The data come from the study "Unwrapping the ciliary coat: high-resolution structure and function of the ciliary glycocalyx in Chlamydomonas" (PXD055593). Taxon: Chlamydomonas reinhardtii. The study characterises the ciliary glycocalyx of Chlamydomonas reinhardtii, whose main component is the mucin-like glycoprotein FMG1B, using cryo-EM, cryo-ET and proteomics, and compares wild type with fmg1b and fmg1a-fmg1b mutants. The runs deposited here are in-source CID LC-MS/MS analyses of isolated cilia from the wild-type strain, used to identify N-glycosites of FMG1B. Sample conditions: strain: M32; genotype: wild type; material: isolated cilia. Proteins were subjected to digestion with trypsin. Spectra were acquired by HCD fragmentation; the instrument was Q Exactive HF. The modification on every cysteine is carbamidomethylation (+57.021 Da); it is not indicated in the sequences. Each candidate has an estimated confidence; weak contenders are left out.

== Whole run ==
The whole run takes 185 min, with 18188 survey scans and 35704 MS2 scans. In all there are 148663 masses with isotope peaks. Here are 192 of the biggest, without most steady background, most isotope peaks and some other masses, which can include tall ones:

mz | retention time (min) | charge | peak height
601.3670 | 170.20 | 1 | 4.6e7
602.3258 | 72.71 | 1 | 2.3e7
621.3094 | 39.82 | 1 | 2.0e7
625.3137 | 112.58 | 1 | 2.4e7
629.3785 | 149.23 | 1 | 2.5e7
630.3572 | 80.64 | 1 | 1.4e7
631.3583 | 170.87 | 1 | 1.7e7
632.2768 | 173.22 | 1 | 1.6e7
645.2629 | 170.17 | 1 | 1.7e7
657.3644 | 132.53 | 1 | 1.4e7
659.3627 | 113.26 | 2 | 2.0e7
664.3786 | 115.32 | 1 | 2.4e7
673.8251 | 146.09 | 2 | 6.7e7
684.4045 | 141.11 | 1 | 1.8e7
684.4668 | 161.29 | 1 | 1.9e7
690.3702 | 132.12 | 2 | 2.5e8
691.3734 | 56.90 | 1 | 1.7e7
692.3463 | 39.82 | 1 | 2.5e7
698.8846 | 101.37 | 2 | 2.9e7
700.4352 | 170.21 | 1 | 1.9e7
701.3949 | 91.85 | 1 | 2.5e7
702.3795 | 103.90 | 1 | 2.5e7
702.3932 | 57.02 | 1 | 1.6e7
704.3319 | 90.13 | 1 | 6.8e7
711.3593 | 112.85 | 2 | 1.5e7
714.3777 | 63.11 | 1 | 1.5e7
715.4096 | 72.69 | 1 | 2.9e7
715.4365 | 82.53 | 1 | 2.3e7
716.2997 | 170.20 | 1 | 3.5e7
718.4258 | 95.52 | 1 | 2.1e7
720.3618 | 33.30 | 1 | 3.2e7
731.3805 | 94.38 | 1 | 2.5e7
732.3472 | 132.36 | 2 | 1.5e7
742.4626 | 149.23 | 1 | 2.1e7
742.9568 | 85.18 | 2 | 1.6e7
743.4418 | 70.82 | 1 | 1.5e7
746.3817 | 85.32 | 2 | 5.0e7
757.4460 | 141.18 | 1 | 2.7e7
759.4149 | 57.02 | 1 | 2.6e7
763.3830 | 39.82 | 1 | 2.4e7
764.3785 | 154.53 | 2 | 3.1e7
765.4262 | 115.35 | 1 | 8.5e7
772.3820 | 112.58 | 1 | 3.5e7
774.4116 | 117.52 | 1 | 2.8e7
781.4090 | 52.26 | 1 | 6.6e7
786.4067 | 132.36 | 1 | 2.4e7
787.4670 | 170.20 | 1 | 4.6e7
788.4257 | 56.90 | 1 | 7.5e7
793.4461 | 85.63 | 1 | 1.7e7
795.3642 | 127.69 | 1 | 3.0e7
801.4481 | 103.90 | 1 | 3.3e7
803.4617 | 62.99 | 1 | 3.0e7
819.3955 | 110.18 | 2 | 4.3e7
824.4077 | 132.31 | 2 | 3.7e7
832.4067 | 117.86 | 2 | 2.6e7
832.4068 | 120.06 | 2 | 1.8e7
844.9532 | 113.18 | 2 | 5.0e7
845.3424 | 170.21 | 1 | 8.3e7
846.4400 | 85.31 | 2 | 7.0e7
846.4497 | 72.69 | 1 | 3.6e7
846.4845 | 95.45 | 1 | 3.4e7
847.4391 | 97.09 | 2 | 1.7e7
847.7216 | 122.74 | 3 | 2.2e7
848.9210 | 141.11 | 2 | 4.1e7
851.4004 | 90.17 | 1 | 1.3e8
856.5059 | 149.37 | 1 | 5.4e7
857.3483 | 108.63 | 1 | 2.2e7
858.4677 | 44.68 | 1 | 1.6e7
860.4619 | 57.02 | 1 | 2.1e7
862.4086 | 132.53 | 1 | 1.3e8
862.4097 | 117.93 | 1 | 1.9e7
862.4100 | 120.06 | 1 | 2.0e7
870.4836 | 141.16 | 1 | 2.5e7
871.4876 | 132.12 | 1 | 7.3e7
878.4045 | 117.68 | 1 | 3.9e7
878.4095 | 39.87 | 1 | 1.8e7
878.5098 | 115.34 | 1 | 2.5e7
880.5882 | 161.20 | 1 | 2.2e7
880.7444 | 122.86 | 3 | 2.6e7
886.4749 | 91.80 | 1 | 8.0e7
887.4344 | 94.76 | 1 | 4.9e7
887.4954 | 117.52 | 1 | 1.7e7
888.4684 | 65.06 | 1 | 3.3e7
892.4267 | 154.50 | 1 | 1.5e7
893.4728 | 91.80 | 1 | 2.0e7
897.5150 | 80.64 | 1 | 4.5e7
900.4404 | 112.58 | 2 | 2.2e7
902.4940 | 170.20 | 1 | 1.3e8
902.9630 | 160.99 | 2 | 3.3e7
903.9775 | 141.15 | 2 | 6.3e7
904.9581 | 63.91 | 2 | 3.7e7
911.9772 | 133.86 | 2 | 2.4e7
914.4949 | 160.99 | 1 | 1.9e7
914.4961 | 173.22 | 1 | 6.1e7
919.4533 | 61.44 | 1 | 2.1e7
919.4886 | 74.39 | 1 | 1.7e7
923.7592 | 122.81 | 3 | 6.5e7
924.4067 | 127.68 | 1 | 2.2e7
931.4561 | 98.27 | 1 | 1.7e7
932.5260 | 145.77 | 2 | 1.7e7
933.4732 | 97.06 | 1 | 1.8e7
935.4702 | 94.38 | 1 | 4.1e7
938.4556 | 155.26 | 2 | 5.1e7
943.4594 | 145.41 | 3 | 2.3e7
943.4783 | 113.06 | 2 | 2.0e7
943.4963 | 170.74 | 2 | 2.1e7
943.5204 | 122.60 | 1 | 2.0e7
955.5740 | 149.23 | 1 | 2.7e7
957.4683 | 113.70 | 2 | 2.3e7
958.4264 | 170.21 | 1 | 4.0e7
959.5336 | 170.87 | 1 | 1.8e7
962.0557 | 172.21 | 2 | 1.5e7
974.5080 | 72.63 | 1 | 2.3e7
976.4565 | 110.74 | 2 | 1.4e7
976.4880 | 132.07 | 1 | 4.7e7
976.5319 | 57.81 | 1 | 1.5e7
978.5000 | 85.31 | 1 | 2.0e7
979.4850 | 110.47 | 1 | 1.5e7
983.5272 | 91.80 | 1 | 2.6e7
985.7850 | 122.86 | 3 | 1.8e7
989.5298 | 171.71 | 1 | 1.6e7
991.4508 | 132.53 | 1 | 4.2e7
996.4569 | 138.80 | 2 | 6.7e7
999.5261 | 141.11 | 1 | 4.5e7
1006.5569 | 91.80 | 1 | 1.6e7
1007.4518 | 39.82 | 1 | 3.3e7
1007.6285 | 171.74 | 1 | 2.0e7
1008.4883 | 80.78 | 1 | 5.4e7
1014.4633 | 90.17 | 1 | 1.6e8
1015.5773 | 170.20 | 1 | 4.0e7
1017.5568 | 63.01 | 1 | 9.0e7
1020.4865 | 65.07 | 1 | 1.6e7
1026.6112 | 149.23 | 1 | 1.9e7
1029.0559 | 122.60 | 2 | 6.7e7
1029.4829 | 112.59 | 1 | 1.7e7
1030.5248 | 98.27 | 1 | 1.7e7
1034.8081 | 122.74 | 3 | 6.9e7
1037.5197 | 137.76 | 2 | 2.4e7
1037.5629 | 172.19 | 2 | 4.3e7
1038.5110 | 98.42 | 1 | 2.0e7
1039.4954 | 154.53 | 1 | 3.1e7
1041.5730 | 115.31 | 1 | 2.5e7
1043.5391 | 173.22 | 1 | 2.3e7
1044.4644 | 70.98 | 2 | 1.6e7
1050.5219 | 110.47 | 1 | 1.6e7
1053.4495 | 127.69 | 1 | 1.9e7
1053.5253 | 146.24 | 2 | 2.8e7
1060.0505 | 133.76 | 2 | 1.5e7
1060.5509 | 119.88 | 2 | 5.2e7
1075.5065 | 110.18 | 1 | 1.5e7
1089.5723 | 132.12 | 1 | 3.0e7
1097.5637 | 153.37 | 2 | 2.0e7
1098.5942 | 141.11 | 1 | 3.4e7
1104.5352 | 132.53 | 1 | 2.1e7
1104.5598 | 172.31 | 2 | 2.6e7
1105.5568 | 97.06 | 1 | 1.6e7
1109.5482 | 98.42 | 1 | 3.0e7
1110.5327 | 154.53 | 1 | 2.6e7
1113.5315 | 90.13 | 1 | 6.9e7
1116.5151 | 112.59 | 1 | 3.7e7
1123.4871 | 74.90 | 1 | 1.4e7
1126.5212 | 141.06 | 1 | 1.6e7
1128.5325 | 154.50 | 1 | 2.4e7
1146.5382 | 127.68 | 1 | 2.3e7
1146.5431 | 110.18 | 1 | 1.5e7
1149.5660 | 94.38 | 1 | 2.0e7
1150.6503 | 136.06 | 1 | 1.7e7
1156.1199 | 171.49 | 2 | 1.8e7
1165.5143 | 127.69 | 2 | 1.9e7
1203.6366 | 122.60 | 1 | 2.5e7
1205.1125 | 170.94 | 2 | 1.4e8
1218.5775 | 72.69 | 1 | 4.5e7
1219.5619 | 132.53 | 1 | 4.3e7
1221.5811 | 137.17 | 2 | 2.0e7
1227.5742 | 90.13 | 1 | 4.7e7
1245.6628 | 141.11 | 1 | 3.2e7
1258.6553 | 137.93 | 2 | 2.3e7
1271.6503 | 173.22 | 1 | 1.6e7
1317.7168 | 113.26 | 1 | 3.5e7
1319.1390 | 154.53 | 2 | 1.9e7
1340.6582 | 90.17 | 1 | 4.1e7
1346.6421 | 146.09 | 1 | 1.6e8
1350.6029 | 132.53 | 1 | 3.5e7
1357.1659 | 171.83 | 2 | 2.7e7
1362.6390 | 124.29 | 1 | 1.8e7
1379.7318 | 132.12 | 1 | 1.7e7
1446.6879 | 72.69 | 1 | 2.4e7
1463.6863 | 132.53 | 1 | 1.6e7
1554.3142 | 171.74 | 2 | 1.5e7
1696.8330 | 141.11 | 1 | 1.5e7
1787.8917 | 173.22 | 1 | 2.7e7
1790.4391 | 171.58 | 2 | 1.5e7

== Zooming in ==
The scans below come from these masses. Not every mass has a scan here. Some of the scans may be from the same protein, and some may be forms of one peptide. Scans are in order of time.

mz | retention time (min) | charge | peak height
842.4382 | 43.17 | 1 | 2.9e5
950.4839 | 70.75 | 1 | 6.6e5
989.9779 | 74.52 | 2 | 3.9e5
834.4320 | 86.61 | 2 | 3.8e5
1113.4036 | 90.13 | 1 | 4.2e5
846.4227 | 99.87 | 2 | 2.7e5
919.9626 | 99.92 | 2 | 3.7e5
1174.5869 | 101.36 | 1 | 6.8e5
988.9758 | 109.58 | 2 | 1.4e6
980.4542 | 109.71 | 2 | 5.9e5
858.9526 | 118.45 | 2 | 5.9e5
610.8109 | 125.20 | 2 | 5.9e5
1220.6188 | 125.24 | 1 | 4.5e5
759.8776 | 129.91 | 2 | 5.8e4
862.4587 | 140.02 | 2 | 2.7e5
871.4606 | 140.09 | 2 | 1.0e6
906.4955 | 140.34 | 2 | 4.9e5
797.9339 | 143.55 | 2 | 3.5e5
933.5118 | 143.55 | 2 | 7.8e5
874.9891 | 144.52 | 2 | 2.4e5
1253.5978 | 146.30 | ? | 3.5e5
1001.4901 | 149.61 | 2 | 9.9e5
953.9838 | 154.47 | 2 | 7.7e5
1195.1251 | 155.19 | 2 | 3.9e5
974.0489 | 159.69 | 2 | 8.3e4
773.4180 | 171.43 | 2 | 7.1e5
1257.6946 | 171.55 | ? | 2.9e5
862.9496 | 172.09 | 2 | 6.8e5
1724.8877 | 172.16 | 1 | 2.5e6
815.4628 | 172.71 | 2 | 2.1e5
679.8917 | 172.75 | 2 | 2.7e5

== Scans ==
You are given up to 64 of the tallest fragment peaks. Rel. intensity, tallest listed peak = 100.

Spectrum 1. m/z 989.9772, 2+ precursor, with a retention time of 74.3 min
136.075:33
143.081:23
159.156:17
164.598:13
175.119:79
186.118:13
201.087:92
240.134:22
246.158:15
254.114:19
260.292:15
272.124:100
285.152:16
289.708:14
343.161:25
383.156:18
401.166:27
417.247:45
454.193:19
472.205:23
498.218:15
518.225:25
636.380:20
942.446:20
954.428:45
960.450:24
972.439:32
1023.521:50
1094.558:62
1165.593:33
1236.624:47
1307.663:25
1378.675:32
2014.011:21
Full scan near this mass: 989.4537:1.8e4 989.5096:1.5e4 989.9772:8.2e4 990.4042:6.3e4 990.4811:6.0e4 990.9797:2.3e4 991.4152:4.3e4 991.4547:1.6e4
First choice: EAAEAEAAAAAGGESGPPPVAR [very high]
Assigned peaks: 175.119 -> y1 +R; 246.158 -> y2 +A; 636.380 -> y6; 1023.521 -> y11; 1094.558 -> y12 +A; 1165.593 -> y13 +A; 1236.624 -> y14 +A; 1307.663 -> y15 +A; 201.087 -> b2 +EA; 272.124 -> b3 +A; 401.166 -> b4 +E; 472.205 -> b5 +A; 254.114 -> b3-H2O; 383.156 -> b4-H2O; 454.193 -> b5-H2O; 143.081 -> internal-AA; 343.161 -> internal-AAEA

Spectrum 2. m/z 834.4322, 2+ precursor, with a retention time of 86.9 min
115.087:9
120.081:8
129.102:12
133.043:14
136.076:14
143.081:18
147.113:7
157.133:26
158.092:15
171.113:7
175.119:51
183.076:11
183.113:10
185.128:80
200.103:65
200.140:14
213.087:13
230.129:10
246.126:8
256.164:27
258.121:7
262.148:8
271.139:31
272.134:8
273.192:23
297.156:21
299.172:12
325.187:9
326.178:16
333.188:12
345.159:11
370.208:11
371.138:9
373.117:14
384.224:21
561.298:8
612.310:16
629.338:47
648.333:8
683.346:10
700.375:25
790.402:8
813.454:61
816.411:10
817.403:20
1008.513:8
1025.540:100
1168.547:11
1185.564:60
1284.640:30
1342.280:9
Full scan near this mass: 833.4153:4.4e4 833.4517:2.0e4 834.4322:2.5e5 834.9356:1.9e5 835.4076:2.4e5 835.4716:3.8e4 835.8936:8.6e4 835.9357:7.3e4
First choice: LAAQVCPDLAPAQASR [very high]
Assigned peaks: 175.119 -> y1 +R; 262.148 -> y2 +S; 333.188 -> y3 +A; 629.338 -> y6 +PAQ; 700.375 -> y7 +A; 813.454 -> y8 +L; 1025.540 -> y10 +PD; 1185.564 -> y11 +C; 1284.640 -> y12 +V; 185.128 -> b2 +LA; 256.164 -> b3 +A; 384.224 -> b4 +Q; 158.092 -> y1-NH3; 612.310 -> y6-NH3; 683.346 -> y7-NH3; 1008.513 -> y10-NH3; 1168.547 -> y11-NH3; 157.133 -> a2; 115.087 -> internal-AA-CO; 143.081 -> internal-AA; 200.103 -> internal-AQ; 213.087 -> internal-PD; 271.139 -> internal-AAQ; 297.156 -> internal-PAQ; 299.172 -> internal-AQV; 370.208 -> internal-AAQV; 373.117 -> internal-CPD; 133.043 -> imm. C(cam)

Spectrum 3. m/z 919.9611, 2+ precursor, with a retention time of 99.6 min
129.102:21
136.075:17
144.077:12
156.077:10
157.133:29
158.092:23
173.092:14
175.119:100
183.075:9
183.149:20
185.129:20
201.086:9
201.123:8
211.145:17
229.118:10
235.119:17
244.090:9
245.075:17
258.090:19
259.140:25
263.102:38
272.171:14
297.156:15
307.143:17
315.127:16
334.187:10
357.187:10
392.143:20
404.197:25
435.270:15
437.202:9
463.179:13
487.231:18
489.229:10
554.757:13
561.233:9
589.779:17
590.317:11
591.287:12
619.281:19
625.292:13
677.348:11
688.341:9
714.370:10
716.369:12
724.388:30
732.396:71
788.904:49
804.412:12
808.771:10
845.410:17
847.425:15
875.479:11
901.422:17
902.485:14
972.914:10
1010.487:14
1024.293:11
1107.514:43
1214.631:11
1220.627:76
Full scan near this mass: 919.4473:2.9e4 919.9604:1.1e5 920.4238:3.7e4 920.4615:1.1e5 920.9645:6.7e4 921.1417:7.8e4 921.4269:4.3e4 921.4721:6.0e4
First choice: FDEARPLYDAATAAATR [very high]
Assigned peaks: 175.119 -> y1 +R; 590.317 -> y6; 732.396 -> y8 +AA; 847.425 -> y9 +D; 1010.487 -> y10 +Y; 1220.627 -> y12 +PL; 724.388 -> y14 2+ +AR; 788.904 -> y15 2+ +E; 263.102 -> b2 +FD; 392.143 -> b3 +E; 463.179 -> b4 +A; 619.281 -> b5 +R; 1107.514 -> b9; 589.779 -> b10 2+ +A; 625.292 -> b11 2+ +A; 158.092 -> y1-NH3; 259.140 -> y2-NH3; 591.287 -> a5; 173.092 -> internal-AT; 183.075 -> internal-EA-H2O; 183.149 -> internal-PL-CO; 201.086 -> internal-EA; 211.145 -> internal-PL; 245.075 -> internal-DE; 357.187 -> internal-EAR; 489.229 -> internal-PLYD; 136.075 -> imm. Y

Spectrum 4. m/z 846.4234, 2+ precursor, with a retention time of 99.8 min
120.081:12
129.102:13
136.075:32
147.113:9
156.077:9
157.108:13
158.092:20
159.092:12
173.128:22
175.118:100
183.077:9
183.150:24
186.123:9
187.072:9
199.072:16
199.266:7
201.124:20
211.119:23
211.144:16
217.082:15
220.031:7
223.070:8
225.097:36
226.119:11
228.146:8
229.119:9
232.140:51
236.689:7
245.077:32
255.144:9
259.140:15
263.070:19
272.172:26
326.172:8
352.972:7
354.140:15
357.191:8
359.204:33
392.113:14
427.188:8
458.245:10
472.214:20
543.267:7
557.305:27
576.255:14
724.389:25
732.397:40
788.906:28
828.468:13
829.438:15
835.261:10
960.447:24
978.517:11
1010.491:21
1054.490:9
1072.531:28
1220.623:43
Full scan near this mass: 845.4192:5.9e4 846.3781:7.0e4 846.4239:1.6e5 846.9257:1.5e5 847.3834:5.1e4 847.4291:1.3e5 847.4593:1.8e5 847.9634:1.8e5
Against scan 3, this peptide measures about 147.08 Da lighter. The peaks in common include scan 3's y1, y8, y10, y12, y14 2+ and y15 2+. Moved by the same mass: that scan's b5 to 472.214 (b4 here), b9 to 960.447 (b8 here).
First choice: DEARPLYDAATAAATR [high]
Assigned peaks: 175.118 -> y1 +R; 732.397 -> y8; 1010.491 -> y10 +YD; 1220.623 -> y12 +PL; 724.389 -> y14 2+ +AR; 788.906 -> y15 2+ +E; 245.077 -> b2 +DE; 472.214 -> b4 +AR; 960.447 -> b8; 157.108 -> y1-H2O; 158.092 -> y1-NH3; 259.140 -> y2-NH3; 217.082 -> a2; 357.191 -> internal-EAR; 136.075 -> imm. Y

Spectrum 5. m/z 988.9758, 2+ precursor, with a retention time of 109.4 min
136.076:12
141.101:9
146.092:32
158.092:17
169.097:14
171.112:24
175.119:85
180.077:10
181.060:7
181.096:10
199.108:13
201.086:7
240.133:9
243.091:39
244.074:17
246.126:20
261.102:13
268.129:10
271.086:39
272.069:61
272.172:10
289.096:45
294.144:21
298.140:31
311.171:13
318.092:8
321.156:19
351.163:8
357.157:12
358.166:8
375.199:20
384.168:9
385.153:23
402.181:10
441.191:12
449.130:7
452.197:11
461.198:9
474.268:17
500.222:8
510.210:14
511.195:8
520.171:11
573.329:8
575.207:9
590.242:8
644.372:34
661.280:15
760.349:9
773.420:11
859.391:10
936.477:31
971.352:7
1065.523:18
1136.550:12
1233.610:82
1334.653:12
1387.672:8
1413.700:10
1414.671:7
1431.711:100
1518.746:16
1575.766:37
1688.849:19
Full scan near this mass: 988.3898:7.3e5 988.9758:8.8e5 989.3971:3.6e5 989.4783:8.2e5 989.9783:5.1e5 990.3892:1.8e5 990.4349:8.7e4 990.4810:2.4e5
First choice: QCLGSPTPAEYEAVVAER [very high]
Assigned peaks: 175.119 -> y1 +R; 375.199 -> y3 +AE; 474.268 -> y4 +V; 644.372 -> y6 +AV; 773.420 -> y7 +E; 936.477 -> y8 +Y; 1065.523 -> y9 +E; 1136.550 -> y10 +A; 1233.610 -> y11 +P; 1334.653 -> y12 +T; 1431.711 -> y13 +P; 1518.746 -> y14 +S; 1575.766 -> y15 +G; 1688.849 -> y16 +L; 289.096 -> b2 +QC; 402.181 -> b3 +L; 158.092 -> y1-NH3; 1413.700 -> y13-H2O; 271.086 -> b2-H2O; 272.069 -> b2-NH3; 384.168 -> b3-H2O; 385.153 -> b3-NH3; 441.191 -> b4-H2O; 261.102 -> a2; 141.101 -> internal-PA-CO; 169.097 -> internal-PA; 171.112 -> internal-LG; 181.096 -> internal-PT-H2O; 199.108 -> internal-PT; 201.086 -> internal-AE; 298.140 -> internal-PAE; 590.242 -> internal-PAEYE; 661.280 -> internal-PAEYEA; 136.076 -> imm. Y

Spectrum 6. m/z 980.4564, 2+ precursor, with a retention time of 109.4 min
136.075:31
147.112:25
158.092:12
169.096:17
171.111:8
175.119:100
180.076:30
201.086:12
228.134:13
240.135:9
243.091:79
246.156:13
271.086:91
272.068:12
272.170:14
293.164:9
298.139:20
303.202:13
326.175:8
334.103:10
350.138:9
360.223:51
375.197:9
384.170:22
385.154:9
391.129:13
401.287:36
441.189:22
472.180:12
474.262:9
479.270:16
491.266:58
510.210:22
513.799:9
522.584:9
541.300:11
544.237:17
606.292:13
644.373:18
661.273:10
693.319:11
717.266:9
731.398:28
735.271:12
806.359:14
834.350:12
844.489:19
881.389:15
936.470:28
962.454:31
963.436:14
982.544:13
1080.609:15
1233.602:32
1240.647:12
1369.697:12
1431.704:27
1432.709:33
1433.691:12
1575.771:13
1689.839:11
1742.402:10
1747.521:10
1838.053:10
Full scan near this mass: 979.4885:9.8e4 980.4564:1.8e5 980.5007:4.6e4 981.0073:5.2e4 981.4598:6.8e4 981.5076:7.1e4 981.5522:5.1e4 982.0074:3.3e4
Against scan 5, this peptide measures about 17.04 Da lighter. Shared peaks include scan 5's y1, y3, y4, y6, y8, y11, y13 and y15.
First choice: [-17.0265]-QCLGSPTPAEYEAVVAER [very high]
Assigned peaks: 175.119 -> y1 +R; 375.197 -> y3 +AE; 474.262 -> y4 +V; 644.373 -> y6 +AV; 936.470 -> y8 +YE; 1233.602 -> y11 +PAE; 1431.704 -> y13 +PT; 1575.771 -> y15 +GS; 272.068 -> b2 +[-17.0265]-QC; 385.154 -> b3 +L; 158.092 -> y1-NH3; 806.359 -> b8-H2O; 298.139 -> internal-PAE; 136.075 -> imm. Y; 1432.709 -> y13 iso1

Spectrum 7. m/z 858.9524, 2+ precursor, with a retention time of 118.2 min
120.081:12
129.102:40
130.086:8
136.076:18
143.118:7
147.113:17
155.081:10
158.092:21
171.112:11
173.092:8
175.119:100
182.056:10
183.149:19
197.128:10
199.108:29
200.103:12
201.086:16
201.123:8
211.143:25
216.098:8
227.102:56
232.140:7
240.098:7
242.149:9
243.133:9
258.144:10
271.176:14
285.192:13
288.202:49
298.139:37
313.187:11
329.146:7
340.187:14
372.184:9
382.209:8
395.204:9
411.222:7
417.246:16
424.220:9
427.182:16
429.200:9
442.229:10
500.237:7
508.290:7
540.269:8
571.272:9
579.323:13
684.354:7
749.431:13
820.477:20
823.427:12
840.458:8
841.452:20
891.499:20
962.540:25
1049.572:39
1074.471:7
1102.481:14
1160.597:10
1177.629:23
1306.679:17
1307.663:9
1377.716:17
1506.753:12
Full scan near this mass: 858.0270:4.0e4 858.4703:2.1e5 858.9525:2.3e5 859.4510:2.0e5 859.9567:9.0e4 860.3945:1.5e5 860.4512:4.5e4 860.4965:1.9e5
First choice: LPEAEQSAAAAVALYGR [very high]
Assigned peaks: 175.119 -> y1 +R; 232.140 -> y2 +G; 395.204 -> y3 +Y; 508.290 -> y4 +L; 579.323 -> y5 +A; 749.431 -> y7 +AV; 820.477 -> y8 +A; 891.499 -> y9 +A; 962.540 -> y10 +A; 1049.572 -> y11 +S; 1177.629 -> y12 +Q; 1306.679 -> y13 +E; 1377.716 -> y14 +A; 1506.753 -> y15 +E; 211.143 -> b2 +LP; 340.187 -> b3 +E; 411.222 -> b4 +A; 540.269 -> b5 +E; 158.092 -> y1-NH3; 1160.597 -> y12-NH3; 183.149 -> a2; 143.118 -> internal-AV-CO; 171.112 -> internal-AV; 173.092 -> internal-EA-CO; 199.108 -> internal-PE-CO; 201.086 -> internal-EA; 216.098 -> internal-QS; 227.102 -> internal-PE; 242.149 -> internal-AAV; 298.139 -> internal-PEA; 313.187 -> internal-AAAV; 329.146 -> internal-AEQ; 427.182 -> internal-PEAE; 136.076 -> imm. Y

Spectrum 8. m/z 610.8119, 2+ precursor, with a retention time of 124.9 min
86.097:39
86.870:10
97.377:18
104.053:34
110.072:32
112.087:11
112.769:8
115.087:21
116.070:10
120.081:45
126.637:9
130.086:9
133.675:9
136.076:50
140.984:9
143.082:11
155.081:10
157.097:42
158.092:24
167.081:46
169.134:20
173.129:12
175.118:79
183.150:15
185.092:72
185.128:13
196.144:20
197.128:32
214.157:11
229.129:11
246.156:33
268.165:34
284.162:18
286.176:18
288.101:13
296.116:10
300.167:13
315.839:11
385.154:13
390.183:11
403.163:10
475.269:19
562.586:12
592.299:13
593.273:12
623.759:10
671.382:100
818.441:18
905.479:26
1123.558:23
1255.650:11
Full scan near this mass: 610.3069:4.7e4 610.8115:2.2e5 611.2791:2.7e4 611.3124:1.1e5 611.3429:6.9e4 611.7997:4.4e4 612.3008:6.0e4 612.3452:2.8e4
First choice: PSMSFPVSAAAR [very high]
Assigned peaks: 175.118 -> y1 +R; 246.156 -> y2 +A; 475.269 -> y5 +SAA; 671.382 -> y7 +PV; 818.441 -> y8 +F; 905.479 -> y9 +S; 1123.558 -> y11 +SM; 185.092 -> b2 +PS; 403.163 -> b4 +MS; 158.092 -> y1-NH3; 229.129 -> y2-NH3; 300.167 -> y3-NH3; 167.081 -> b2-H2O; 385.154 -> b4-H2O; 157.097 -> a2; 115.087 -> internal-AA-CO; 143.082 -> internal-AA; 169.134 -> internal-PV-CO; 197.128 -> internal-PV; 284.162 -> internal-PVS; 104.053 -> imm. M; 112.087 -> imm. R-NH3; 120.081 -> imm. F

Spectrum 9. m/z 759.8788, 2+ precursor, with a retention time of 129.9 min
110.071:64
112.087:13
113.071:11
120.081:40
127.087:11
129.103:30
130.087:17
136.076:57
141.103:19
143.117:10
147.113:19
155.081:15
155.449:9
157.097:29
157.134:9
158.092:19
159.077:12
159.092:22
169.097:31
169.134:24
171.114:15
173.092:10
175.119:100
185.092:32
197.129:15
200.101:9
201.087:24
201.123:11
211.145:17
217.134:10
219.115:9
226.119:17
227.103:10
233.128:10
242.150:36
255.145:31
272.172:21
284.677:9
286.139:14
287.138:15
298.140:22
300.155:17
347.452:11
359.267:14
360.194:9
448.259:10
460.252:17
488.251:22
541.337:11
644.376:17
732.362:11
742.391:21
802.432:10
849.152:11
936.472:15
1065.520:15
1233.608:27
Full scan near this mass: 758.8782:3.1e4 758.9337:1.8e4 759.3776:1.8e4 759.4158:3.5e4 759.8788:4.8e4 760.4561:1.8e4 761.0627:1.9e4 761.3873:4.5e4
Compared with scan 5, this peptide measures about 458.19 Da lighter. The peaks in common include scan 5's y1, y6, y8, y9 and y11.
First choice: SPTPAEYEAVVAER [moderate]
Assigned peaks: 175.119 -> y1 +R; 644.376 -> y6; 936.472 -> y8 +YE; 1065.520 -> y9 +E; 1233.608 -> y11 +PA; 185.092 -> b2 +SP; 286.139 -> b3 +T; 158.092 -> y1-NH3; 287.138 -> y2-NH3; 157.097 -> a2; 298.140 -> internal-PAE; 300.155 -> internal-EAV; 112.087 -> imm. R-NH3; 136.076 -> imm. Y

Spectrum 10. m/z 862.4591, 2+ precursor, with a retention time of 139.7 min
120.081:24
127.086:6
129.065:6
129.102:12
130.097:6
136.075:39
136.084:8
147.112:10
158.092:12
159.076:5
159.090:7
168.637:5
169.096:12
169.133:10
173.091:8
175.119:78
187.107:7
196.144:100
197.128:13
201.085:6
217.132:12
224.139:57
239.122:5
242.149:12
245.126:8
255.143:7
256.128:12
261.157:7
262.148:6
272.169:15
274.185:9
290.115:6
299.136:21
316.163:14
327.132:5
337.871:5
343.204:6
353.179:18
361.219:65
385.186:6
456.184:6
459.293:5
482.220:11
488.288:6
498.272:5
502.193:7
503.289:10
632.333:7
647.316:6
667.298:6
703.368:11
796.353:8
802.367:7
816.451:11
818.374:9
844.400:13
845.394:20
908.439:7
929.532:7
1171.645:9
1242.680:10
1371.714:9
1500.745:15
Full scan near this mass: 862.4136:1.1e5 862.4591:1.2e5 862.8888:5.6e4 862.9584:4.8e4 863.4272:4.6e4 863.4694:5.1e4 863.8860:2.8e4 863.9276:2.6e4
First choice: QLE[-18.0106]EANQLIAELQSR [moderate]
Assigned peaks: 175.119 -> y1 +R; 262.148 -> y2 +S; 503.289 -> y4 +LQ; 632.333 -> y5 +E; 703.368 -> y6 +A; 816.451 -> y7 +I; 929.532 -> y8 +L; 1171.645 -> y10 +NQ; 1242.680 -> y11 +A; 1371.714 -> y12 +E; 242.149 -> b2 +QL; 353.179 -> b3 +E[-18.0106]; 482.220 -> b4 +E; 667.298 -> b6 +AN; 908.439 -> b8 +QL; 158.092 -> y1-NH3; 245.126 -> y2-NH3; 224.139 -> b2-H2O

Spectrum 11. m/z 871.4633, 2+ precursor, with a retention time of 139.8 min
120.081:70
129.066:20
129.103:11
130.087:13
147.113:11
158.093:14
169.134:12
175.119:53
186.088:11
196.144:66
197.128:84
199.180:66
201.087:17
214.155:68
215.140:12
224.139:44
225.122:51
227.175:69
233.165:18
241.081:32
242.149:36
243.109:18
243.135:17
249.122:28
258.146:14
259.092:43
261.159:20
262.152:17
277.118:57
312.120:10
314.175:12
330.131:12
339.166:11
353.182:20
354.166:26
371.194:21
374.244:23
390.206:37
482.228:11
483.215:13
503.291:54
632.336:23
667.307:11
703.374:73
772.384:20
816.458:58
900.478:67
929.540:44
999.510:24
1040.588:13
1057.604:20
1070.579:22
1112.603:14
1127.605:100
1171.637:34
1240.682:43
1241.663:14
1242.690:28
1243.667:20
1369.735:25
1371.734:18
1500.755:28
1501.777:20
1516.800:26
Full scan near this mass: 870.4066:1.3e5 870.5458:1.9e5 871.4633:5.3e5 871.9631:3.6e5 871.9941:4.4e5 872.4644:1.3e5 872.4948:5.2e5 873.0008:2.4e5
First choice: QLEEANQLIAELQSR [very high]
Assigned peaks: 175.119 -> y1 +R; 262.152 -> y2 +S; 390.206 -> y3 +Q; 503.291 -> y4 +L; 632.336 -> y5 +E; 703.374 -> y6 +A; 816.458 -> y7 +I; 929.540 -> y8 +L; 1057.604 -> y9 +Q; 1171.637 -> y10 +N; 1242.690 -> y11 +A; 1371.734 -> y12 +E; 1500.755 -> y13 +E; 242.149 -> b2 +QL; 371.194 -> b3 +E; 158.093 -> y1-NH3; 1040.588 -> y9-NH3; 224.139 -> b2-H2O; 225.122 -> b2-NH3; 353.182 -> b3-H2O; 354.166 -> b3-NH3; 482.228 -> b4-H2O; 483.215 -> b4-NH3; 667.307 -> b6-H2O; 214.155 -> a2; 186.088 -> internal-AN; 201.087 -> internal-EA; 215.140 -> internal-LE-CO; 241.081 -> internal-EE-H2O; 243.109 -> internal-NQ; 243.135 -> internal-LE; 259.092 -> internal-EE; 312.120 -> internal-EEA-H2O; 330.131 -> internal-EEA
Another precursor seems to contribute: LLFELGGIPERELEK/2 at m/z 871.99, with 147.113 -> y1; 227.175 -> b2; 374.244 -> b3; 900.478 -> y7; 1070.579 -> y9; 1127.605 -> y10; 1240.682 -> y11; 1369.735 -> y12; 1516.800 -> y13

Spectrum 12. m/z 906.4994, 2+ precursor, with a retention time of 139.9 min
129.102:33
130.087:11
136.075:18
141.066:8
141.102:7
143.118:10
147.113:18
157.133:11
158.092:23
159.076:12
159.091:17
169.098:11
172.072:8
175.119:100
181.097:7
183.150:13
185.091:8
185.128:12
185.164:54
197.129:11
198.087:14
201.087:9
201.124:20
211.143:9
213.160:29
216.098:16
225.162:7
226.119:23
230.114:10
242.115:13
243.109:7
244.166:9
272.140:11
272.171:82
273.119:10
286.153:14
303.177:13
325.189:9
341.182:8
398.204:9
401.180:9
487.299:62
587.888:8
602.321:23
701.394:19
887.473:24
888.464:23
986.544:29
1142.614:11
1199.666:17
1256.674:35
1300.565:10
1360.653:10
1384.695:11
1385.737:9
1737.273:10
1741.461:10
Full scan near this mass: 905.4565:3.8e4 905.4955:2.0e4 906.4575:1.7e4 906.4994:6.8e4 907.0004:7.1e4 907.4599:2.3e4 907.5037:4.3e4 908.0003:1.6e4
First choice: LVTGGGAGGGVVWVDLAGAR [very high]
Assigned peaks: 175.119 -> y1 +R; 303.177 -> y3 +GA; 487.299 -> y5 +LA; 602.321 -> y6 +D; 701.394 -> y7 +V; 887.473 -> y8 +W; 986.544 -> y9 +V; 1256.674 -> y13; 213.160 -> b2 +LV; 158.092 -> y1-NH3; 286.153 -> y3-NH3; 185.164 -> a2; 141.066 -> internal-TG-H2O; 157.133 -> internal-LA-CO; 159.076 -> internal-TG; 172.072 -> internal-GGG; 185.128 -> internal-LA; 198.087 -> internal-TGG-H2O; 201.124 -> internal-VT; 216.098 -> internal-TGG; 243.109 -> internal-GGGA; 273.119 -> internal-TGGG; 401.180 -> internal-WVD; 159.091 -> imm. W

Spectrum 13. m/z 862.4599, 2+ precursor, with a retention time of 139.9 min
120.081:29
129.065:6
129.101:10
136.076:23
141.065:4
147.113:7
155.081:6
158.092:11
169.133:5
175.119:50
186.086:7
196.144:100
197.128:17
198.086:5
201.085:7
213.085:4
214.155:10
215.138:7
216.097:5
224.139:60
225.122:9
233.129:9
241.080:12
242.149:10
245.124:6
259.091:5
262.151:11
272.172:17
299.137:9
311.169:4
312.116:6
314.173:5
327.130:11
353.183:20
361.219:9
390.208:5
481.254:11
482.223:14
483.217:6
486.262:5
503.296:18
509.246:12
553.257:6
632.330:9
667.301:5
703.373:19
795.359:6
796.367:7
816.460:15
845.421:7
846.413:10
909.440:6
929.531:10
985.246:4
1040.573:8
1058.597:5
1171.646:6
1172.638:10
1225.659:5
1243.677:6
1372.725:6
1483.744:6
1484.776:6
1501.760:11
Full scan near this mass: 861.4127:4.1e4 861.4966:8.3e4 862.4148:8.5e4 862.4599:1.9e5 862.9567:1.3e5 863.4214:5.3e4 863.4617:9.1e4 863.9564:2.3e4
Relative to scan 11, the neutral mass is about 18.01 Da lighter. The peaks in common include scan 11's y2, y3, y4, y5, y6, y7, y8 and y10. Shifted by that mass: scan 11's b3 to 353.183.
First choice: QLE[-18.0106]EANQLIAELQSR [moderate] / QLEE[-18.0106]ANQLIAELQSR [very low]
The site of the modification is ambiguous.
Assigned peaks, taking the likeliest candidate: 175.119 -> y1 +R; 262.151 -> y2 +S; 390.208 -> y3 +Q; 503.296 -> y4 +L; 632.330 -> y5 +E; 703.373 -> y6 +A; 816.460 -> y7 +I; 929.531 -> y8 +L; 1171.646 -> y10 +NQ; 242.149 -> b2 +QL; 353.183 -> b3 +E[-18.0106]; 482.223 -> b4 +E; 553.257 -> b5 +A; 667.301 -> b6 +N; 795.359 -> b7 +Q; 158.092 -> y1-NH3; 245.124 -> y2-NH3; 486.262 -> y4-NH3; 1040.573 -> y9-NH3; 1225.659 -> y11-NH3; 224.139 -> b2-H2O; 225.122 -> b2-NH3; 214.155 -> a2; 186.086 -> internal-AN; 198.086 -> internal-QS-H2O; 201.085 -> internal-EA; 213.085 -> internal-E[-18.0106]E-CO; 216.097 -> internal-QS; 241.080 -> internal-E[-18.0106]E; 312.116 -> internal-E[-18.0106]EA

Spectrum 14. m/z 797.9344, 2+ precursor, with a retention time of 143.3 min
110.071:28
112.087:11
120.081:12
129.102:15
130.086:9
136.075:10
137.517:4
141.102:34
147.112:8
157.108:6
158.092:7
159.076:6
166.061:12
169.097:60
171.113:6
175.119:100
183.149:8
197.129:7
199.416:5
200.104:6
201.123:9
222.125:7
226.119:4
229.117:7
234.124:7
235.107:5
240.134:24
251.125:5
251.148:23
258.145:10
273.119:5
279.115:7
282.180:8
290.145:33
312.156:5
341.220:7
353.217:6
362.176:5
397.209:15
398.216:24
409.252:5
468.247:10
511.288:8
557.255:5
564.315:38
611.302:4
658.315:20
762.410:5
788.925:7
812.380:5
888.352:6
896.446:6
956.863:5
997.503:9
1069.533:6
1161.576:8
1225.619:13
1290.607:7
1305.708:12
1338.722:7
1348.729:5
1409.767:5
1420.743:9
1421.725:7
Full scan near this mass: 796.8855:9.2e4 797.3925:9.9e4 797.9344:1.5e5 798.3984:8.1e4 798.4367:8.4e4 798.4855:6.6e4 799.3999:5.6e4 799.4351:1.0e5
First choice: APALDLTVRPAAEDR [very high]
Assigned peaks: 175.119 -> y1 +R; 290.145 -> y2 +D; 658.315 -> y6; 564.315 -> y10 2+; 762.410 -> y14 2+; 169.097 -> b2 +AP; 240.134 -> b3 +A; 353.217 -> b4 +L; 468.247 -> b5 +D; 1305.708 -> b13; 1420.743 -> b14 +D; 157.108 -> y1-H2O; 158.092 -> y1-NH3; 273.119 -> y2-NH3; 896.446 -> y8-NH3; 997.503 -> y9-NH3; 1225.619 -> y11-NH3; 222.125 -> b3-H2O; 141.102 -> a2; 788.925 -> p-H2O 2+; 201.123 -> internal-TV; 229.117 -> internal-LD; 282.180 -> internal-PAL; 397.209 -> internal-PALD; 112.087 -> imm. R-NH3

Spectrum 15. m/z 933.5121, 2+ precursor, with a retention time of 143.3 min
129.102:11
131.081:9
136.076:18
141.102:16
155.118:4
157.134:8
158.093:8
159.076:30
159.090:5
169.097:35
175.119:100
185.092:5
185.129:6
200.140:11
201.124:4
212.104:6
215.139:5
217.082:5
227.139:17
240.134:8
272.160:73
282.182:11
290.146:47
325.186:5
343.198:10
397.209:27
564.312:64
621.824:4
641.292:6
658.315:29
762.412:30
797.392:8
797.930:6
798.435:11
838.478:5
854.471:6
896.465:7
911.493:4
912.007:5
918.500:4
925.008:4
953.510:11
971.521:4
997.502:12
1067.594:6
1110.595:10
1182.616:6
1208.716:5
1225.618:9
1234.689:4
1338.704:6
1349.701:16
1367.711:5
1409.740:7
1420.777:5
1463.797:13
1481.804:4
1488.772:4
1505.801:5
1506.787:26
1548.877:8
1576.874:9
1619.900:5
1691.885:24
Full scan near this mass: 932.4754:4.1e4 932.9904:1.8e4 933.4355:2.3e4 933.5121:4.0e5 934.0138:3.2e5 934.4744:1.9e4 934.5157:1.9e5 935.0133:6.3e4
Compared with scan 14, this peptide measures about 271.16 Da heavier. The two peak together, so the shorter may have broken off the longer in the ion source. Shared peaks include scan 14's y1, y2, y6, y10 2+ and y14 2+. Shifted by that mass: scan 14's b13 to 1576.874 (b16 here), b14 to 1691.885 (b17 here).
First choice: SALAPALDLTVRPAAEDR [high]
Assigned peaks: 175.119 -> y1 +R; 290.146 -> y2 +D; 658.315 -> y6; 564.312 -> y10 2+; 621.824 -> y11 2+ +D; 762.412 -> y14 2+ +PAL; 797.930 -> y15 2+ +A; 854.471 -> y16 2+ +L; 159.076 -> b2 +SA; 272.160 -> b3 +L; 343.198 -> b4 +A; 1576.874 -> b16; 1691.885 -> b17 +D; 158.093 -> y1-NH3; 641.292 -> y6-NH3; 797.392 -> y7-NH3; 896.465 -> y8-NH3; 997.502 -> y9-NH3; 1110.595 -> y10-NH3; 1225.618 -> y11-NH3; 1338.704 -> y12-NH3; 1409.740 -> y13-NH3; 1505.801 -> y14-H2O; 1506.787 -> y14-NH3; 325.186 -> b4-H2O; 131.081 -> a2; 1548.877 -> a16; 141.102 -> internal-AP-CO; 157.134 -> internal-AL-CO; 169.097 -> internal-AP; 185.129 -> internal-AL; 201.124 -> internal-TV; 215.139 -> internal-LT; 240.134 -> internal-APA; 282.182 -> internal-LAP; 397.209 -> internal-PALD; 798.435 -> y15 2+ iso1

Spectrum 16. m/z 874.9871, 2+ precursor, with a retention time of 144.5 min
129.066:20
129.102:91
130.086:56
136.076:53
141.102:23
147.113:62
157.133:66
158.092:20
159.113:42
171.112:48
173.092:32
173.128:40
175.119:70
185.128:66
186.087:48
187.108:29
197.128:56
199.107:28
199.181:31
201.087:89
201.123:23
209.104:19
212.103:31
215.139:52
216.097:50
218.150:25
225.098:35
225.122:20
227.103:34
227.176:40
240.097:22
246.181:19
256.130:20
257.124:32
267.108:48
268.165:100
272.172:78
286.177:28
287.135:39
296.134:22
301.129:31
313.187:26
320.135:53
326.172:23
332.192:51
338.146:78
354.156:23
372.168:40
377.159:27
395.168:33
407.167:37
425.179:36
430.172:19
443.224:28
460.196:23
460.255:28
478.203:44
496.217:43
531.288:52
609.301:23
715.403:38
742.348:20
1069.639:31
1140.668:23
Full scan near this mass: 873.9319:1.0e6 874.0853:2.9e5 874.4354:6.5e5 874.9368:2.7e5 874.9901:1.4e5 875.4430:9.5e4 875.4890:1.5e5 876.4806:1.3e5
First choice: EAHSALAGLALAIAQGGAK [very high]
Assigned peaks: 147.113 -> y1 +K; 218.150 -> y2 +A; 332.192 -> y4 +GG; 460.255 -> y5 +Q; 531.288 -> y6 +A; 715.403 -> y8 +AI; 1069.639 -> y12; 1140.668 -> y13 +A; 201.087 -> b2 +EA; 338.146 -> b3 +H; 425.179 -> b4 +S; 496.217 -> b5 +A; 609.301 -> b6 +L; 129.102 -> y1-H2O; 130.086 -> y1-NH3; 201.123 -> y2-NH3; 443.224 -> y5-NH3; 320.135 -> b3-H2O; 407.167 -> b4-H2O; 478.203 -> b5-H2O; 173.092 -> a2; 186.087 -> internal-GGA; 257.124 -> internal-AQG; 296.134 -> internal-AHS; 313.187 -> internal-IAQ

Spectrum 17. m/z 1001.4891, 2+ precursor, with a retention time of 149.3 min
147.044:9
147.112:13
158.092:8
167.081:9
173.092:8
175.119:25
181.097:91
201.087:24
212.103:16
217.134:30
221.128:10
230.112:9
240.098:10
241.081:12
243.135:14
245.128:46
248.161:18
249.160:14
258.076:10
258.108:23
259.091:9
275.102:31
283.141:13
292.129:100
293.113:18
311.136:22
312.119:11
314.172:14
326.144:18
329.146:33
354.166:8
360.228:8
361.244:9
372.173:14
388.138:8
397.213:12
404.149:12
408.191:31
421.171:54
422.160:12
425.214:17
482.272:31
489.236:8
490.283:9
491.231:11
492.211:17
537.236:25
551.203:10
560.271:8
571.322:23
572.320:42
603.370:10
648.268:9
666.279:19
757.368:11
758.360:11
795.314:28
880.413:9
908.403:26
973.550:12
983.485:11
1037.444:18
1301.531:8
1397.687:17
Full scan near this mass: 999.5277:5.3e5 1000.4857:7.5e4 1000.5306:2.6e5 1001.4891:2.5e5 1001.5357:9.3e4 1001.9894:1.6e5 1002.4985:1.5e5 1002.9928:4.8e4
First choice: YQEALPFYEEELELTK [very high]
Assigned peaks: 147.112 -> y1 +K; 248.161 -> y2 +T; 361.244 -> y3 +L; 490.283 -> y4 +E; 603.370 -> y5 +L; 1397.687 -> y11; 292.129 -> b2 +YQ; 421.171 -> b3 +E; 492.211 -> b4 +A; 275.102 -> b2-NH3; 404.149 -> b3-NH3; 311.136 -> internal-QEA-H2O; 314.172 -> internal-EAL; 329.146 -> internal-QEA; 354.166 -> internal-EEL-H2O; 372.173 -> internal-EEL; 388.138 -> internal-EEE; 408.191 -> internal-PFY; 537.236 -> internal-PFYE; 666.279 -> internal-PFYEE; 795.314 -> internal-PFYEEE

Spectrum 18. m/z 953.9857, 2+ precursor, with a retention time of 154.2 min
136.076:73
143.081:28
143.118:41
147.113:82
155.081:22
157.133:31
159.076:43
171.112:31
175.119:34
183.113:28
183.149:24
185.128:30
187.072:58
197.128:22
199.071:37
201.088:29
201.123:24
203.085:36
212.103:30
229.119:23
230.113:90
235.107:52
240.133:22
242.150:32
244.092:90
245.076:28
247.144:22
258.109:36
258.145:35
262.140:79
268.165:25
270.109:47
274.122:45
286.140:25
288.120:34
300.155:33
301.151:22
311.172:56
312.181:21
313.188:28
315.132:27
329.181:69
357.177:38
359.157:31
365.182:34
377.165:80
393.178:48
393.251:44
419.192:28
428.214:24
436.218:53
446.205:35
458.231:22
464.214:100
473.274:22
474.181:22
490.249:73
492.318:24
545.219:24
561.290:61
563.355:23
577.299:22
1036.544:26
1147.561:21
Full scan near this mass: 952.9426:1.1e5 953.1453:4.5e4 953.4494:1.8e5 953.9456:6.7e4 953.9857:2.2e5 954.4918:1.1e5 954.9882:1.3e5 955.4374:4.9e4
First choice: ADGIMAALQADTGEAVFVK [high]
Assigned peaks: 147.113 -> y1 +K; 393.251 -> y3 +FV; 492.318 -> y4 +V; 563.355 -> y5 +A; 187.072 -> b2 +AD; 244.092 -> b3 +G; 357.177 -> b4 +I; 1147.561 -> y11-NH3; 159.076 -> a2; 329.181 -> a4

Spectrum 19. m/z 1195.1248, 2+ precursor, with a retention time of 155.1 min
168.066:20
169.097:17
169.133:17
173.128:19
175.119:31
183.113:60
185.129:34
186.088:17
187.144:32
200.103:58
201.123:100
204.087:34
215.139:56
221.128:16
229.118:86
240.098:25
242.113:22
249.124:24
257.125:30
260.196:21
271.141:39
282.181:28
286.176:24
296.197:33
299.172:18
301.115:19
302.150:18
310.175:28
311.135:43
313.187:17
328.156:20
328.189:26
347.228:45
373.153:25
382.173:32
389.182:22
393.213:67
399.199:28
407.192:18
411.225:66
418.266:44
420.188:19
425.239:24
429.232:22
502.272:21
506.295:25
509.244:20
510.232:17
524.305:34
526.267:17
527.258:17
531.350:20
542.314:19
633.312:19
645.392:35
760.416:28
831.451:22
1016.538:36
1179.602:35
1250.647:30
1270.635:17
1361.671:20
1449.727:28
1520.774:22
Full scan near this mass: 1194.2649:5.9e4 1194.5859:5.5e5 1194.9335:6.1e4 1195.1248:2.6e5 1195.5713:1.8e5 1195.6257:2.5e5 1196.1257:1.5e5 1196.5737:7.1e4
First choice: EVVTLAQQAAQAYANADNLASLK [very high]
Assigned peaks: 260.196 -> y2 +LK; 347.228 -> y3 +S; 418.266 -> y4 +A; 531.350 -> y5 +L; 645.392 -> y6 +N; 760.416 -> y7 +D; 831.451 -> y8 +A; 1016.538 -> y10 +AN; 1179.602 -> y11 +Y; 1250.647 -> y12 +A; 1449.727 -> y14 +AQ; 1520.774 -> y15 +A; 229.118 -> b2 +EV; 328.189 -> b3 +V; 429.232 -> b4 +T; 542.314 -> b5 +L; 1361.671 -> y13-NH3; 310.175 -> b3-H2O; 411.225 -> b4-H2O; 524.305 -> b5-H2O; 201.123 -> a2; 257.125 -> internal-ANA; 271.141 -> internal-QAA; 286.176 -> internal-TLA; 299.172 -> internal-NLA; 301.115 -> internal-NAD; 313.187 -> internal-LAQ; 399.199 -> internal-AQQA; 420.188 -> internal-AYAN

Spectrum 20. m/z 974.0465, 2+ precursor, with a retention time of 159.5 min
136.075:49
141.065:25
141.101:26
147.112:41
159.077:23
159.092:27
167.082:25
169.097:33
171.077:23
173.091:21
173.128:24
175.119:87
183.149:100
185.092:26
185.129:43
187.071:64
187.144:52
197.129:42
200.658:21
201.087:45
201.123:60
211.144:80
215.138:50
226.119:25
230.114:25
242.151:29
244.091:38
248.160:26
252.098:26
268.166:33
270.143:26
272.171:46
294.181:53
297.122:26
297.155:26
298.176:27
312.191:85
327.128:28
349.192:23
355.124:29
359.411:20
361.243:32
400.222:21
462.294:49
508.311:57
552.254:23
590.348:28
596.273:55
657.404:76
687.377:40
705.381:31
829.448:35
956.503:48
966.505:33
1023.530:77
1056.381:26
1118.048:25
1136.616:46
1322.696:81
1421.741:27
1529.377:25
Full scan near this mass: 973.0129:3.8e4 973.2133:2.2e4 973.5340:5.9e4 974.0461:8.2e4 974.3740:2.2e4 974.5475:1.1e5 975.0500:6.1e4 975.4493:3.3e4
First choice: PLTLTVWLGHGDALVAAGR [very high]
Assigned peaks: 175.119 -> y1 +R; 657.404 -> y7; 829.448 -> y9 +GD; 966.505 -> y10 +H; 1023.530 -> y11 +G; 1136.616 -> y12 +L; 1322.696 -> y13 +W; 211.144 -> b2 +PL; 312.191 -> b3 +T; 294.181 -> b3-H2O; 508.311 -> b5-H2O; 183.149 -> a2; 242.151 -> internal-VAA; 244.091 -> internal-GDA; 159.092 -> imm. W

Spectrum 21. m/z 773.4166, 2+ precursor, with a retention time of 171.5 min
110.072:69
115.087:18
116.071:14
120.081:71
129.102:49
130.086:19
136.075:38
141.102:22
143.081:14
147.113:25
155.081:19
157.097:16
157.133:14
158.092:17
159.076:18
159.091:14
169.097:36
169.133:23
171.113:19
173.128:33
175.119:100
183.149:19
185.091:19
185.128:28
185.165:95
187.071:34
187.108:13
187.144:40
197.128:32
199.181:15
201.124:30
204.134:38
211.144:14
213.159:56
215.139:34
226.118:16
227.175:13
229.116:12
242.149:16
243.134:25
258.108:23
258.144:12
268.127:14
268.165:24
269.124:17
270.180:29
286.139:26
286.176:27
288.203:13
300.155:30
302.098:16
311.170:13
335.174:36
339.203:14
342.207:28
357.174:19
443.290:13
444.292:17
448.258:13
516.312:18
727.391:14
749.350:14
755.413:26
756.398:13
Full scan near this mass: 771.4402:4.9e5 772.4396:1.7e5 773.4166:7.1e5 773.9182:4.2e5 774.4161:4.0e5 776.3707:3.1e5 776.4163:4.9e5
First choice: LVGELTALADDIMGK [very high]
Assigned peaks: 147.113 -> y1 +K; 204.134 -> y2 +G; 335.174 -> y3 +M; 448.258 -> y4 +I; 749.350 -> y7 +ADD; 213.159 -> b2 +LV; 270.180 -> b3 +G; 129.102 -> y1-H2O; 130.086 -> y1-NH3; 187.108 -> y2-NH3; 185.165 -> a2; 268.127 -> internal-VGE-H2O; 268.165 -> internal-LTA-H2O; 286.139 -> internal-VGE; 286.176 -> internal-LTA; 300.155 -> internal-GEL; 302.098 -> internal-ADD

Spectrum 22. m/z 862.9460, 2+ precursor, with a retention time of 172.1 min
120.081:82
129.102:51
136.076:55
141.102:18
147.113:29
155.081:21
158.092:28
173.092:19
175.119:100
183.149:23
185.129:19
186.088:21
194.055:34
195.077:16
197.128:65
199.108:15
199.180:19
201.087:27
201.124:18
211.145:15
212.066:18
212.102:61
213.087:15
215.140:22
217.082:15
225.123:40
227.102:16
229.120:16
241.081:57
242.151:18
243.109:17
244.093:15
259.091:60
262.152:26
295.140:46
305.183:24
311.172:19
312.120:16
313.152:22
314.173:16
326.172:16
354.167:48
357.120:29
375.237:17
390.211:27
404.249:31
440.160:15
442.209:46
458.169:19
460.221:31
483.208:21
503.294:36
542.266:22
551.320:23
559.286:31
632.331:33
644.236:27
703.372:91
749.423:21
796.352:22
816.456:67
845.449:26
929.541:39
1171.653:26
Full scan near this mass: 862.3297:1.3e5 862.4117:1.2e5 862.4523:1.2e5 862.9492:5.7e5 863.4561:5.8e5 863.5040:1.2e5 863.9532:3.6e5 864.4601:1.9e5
Compared with scan 11, the neutral mass is about 17.03 Da lighter. Recurring here: scan 11's y2, y3, y4, y5, y6, y7, y8 and y10. Shifted by that mass: scan 11's b3 to 354.167.
First choice: [-17.0265]-QLEEANQLIAELQSR [very high]
Assigned peaks: 175.119 -> y1 +R; 262.152 -> y2 +S; 390.211 -> y3 +Q; 503.294 -> y4 +L; 632.331 -> y5 +E; 703.372 -> y6 +A; 816.456 -> y7 +I; 929.541 -> y8 +L; 1171.653 -> y10 +NQ; 225.123 -> b2 +[-17.0265]-QL; 354.167 -> b3 +E; 483.208 -> b4 +E; 796.352 -> b7 +ANQ; 158.092 -> y1-NH3; 197.128 -> a2; 326.172 -> a3; 314.173 -> internal-IAE

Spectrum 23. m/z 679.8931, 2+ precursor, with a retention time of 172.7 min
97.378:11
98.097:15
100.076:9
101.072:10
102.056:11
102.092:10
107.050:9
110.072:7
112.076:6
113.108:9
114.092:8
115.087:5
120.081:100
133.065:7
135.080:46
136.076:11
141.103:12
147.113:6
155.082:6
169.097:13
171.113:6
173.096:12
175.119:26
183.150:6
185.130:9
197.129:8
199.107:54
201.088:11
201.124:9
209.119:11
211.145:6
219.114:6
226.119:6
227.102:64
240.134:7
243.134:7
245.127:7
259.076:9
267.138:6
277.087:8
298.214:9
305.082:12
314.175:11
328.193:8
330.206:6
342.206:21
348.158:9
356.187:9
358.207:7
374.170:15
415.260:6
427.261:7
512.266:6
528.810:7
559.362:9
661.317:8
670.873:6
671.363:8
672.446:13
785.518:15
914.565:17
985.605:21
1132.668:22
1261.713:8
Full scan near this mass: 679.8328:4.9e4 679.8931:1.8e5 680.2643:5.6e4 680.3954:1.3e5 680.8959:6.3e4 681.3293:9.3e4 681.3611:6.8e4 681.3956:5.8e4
First choice: PEFAELLALLSR [very high]
Assigned peaks: 175.119 -> y1 +R; 559.362 -> y5; 672.446 -> y6 +L; 785.518 -> y7 +L; 914.565 -> y8 +E; 985.605 -> y9 +A; 1132.668 -> y10 +F; 1261.713 -> y11 +E; 227.102 -> b2 +PE; 374.170 -> b3 +F; 245.127 -> y2-NH3; 358.207 -> y3-NH3; 199.107 -> a2; 670.873 -> p-H2O 2+; 185.130 -> internal-LA; 201.088 -> internal-AE; 201.124 -> internal-LS; 219.114 -> internal-FA; 243.134 -> internal-EL; 298.214 -> internal-LLA; 102.056 -> imm. E; 120.081 -> imm. F

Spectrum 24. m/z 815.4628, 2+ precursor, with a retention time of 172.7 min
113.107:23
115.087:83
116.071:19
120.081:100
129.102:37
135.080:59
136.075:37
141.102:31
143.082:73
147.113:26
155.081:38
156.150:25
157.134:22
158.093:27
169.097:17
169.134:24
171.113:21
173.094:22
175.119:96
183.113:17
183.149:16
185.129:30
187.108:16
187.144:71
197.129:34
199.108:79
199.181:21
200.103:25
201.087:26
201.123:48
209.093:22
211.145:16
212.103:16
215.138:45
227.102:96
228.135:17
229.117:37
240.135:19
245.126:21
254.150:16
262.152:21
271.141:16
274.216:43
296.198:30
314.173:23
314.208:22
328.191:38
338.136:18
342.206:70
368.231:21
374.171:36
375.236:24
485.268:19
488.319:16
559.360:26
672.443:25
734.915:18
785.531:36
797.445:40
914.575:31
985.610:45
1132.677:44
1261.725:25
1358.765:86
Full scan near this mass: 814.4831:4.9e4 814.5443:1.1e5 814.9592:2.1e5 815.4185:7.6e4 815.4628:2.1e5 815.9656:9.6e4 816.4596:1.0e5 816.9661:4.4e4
First choice: AAQPEFAELLALLSR as its M+1 isotope [very high]
Assigned peaks: 175.119 -> y1 +R; 262.152 -> y2 +S; 375.236 -> y3 +L; 488.319 -> y4 +L; 559.360 -> y5 +A; 672.443 -> y6 +L; 785.531 -> y7 +L; 914.575 -> y8 +E; 985.610 -> y9 +A; 1132.677 -> y10 +F; 1261.725 -> y11 +E; 1358.765 -> y12 +P; 143.082 -> b2 +AA; 271.141 -> b3 +Q; 158.093 -> y1-NH3; 245.126 -> y2-NH3; 734.915 -> y13-H2O 2+; 115.087 -> a2; 296.198 -> internal-LLS-H2O; 314.173 -> internal-AEL; 314.208 -> internal-LLS; 374.171 -> internal-PEF; 120.081 -> imm. F

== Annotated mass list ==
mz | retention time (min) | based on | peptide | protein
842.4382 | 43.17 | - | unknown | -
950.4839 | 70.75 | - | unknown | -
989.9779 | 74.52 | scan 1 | EAAEAEAAAAAGGESGPPPVAR | AAA+ ATPase domain-containing protein (A0A2K3CS49)
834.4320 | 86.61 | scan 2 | LAAQVCPDLAPAQASR | AAA+ ATPase domain-containing protein (A0A2K3CS49)
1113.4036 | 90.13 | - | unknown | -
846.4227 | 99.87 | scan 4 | DEARPLYDAATAAATR | AAA+ ATPase domain-containing protein (A0A2K3CS49)
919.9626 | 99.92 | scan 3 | FDEARPLYDAATAAATR | AAA+ ATPase domain-containing protein (A0A2K3CS49)
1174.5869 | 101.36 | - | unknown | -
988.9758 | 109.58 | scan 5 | QCLGSPTPAEYEAVVAER | Flagellar associated protein 174 (A8I439)
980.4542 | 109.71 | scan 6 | [-17.0265]-QCLGSPTPAEYEAVVAER | Flagellar associated protein 174 (A8I439)
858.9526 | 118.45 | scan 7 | LPEAEQSAAAAVALYGR | AAA+ ATPase domain-containing protein (A0A2K3CS49)
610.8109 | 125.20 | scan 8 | PSMSFPVSAAAR | AAA+ ATPase domain-containing protein (A0A2K3CS49)
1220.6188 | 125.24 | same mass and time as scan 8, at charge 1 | PSMSFPVSAAAR | AAA+ ATPase domain-containing protein (A0A2K3CS49)
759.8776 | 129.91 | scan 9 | SPTPAEYEAVVAER (uncertain) | Flagellar associated protein 174 (A8I439), if the peptide is right
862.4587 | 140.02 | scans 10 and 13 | QLE[-18.0106]EANQLIAELQSR (uncertain) | Flagellar associated protein 174 (A8I439), if the peptide is right
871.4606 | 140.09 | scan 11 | QLEEANQLIAELQSR | Flagellar associated protein 174 (A8I439)
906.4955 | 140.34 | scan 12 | LVTGGGAGGGVVWVDLAGAR | AAA+ ATPase domain-containing protein (A0A2K3CS49)
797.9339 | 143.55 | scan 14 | APALDLTVRPAAEDR | AAA+ ATPase domain-containing protein (A0A2K3CS49)
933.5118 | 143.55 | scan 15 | SALAPALDLTVRPAAEDR | AAA+ ATPase domain-containing protein (A0A2K3CS49)
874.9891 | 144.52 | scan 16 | EAHSALAGLALAIAQGGAK | AAA+ ATPase domain-containing protein (A0A2K3CS49)
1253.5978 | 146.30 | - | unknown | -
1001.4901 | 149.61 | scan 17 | YQEALPFYEEELELTK | AAA+ ATPase domain-containing protein (A0A2K3CS49)
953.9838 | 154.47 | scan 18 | ADGIMAALQADTGEAVFVK | AAA+ ATPase domain-containing protein (A0A2K3CS49)
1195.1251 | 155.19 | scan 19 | EVVTLAQQAAQAYANADNLASLK | AAA+ ATPase domain-containing protein (A0A2K3CS49)
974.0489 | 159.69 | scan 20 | PLTLTVWLGHGDALVAAGR | AAA+ ATPase domain-containing protein (A0A2K3CS49)
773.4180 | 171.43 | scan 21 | LVGELTALADDIMGK | AAA+ ATPase domain-containing protein (A0A2K3CS49)
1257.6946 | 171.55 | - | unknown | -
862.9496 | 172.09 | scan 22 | [-17.0265]-QLEEANQLIAELQSR | Flagellar associated protein 174 (A8I439)
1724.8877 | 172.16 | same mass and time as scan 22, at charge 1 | [-17.0265]-QLEEANQLIAELQSR | Flagellar associated protein 174 (A8I439)
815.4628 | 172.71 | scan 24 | AAQPEFAELLALLSR as its M+1 isotope | AAA+ ATPase domain-containing protein (A0A2K3CS49)
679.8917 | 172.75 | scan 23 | PEFAELLALLSR | AAA+ ATPase domain-containing protein (A0A2K3CS49)

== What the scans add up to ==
- Scans 1, 2, 3, 4, 7, 8, 12, 14, 15, 16, 17, 18, 19, 20, 21, 23 and 24: 17 peptides of AAA+ ATPase domain-containing protein (CHLRE_17g747247v5, A0A2K3CS49). These scans cover residues 151-172, 196-230, 330-344, 628-647, 761-776, 926-943, 974-988, 1221-1237, 1290-1308, 1352-1370, 1507-1525, 1685-1700 and 1727-1743 of its 1846 residues.
- Scans 5, 6, 11, 13 and 22: 2 peptides of Flagellar associated protein 174 (CHLRE_02g105950v5, A8I439). These scans cover residues 45-62 and 68-82 of its 93 residues. Scans 9 and 10 may belong here too.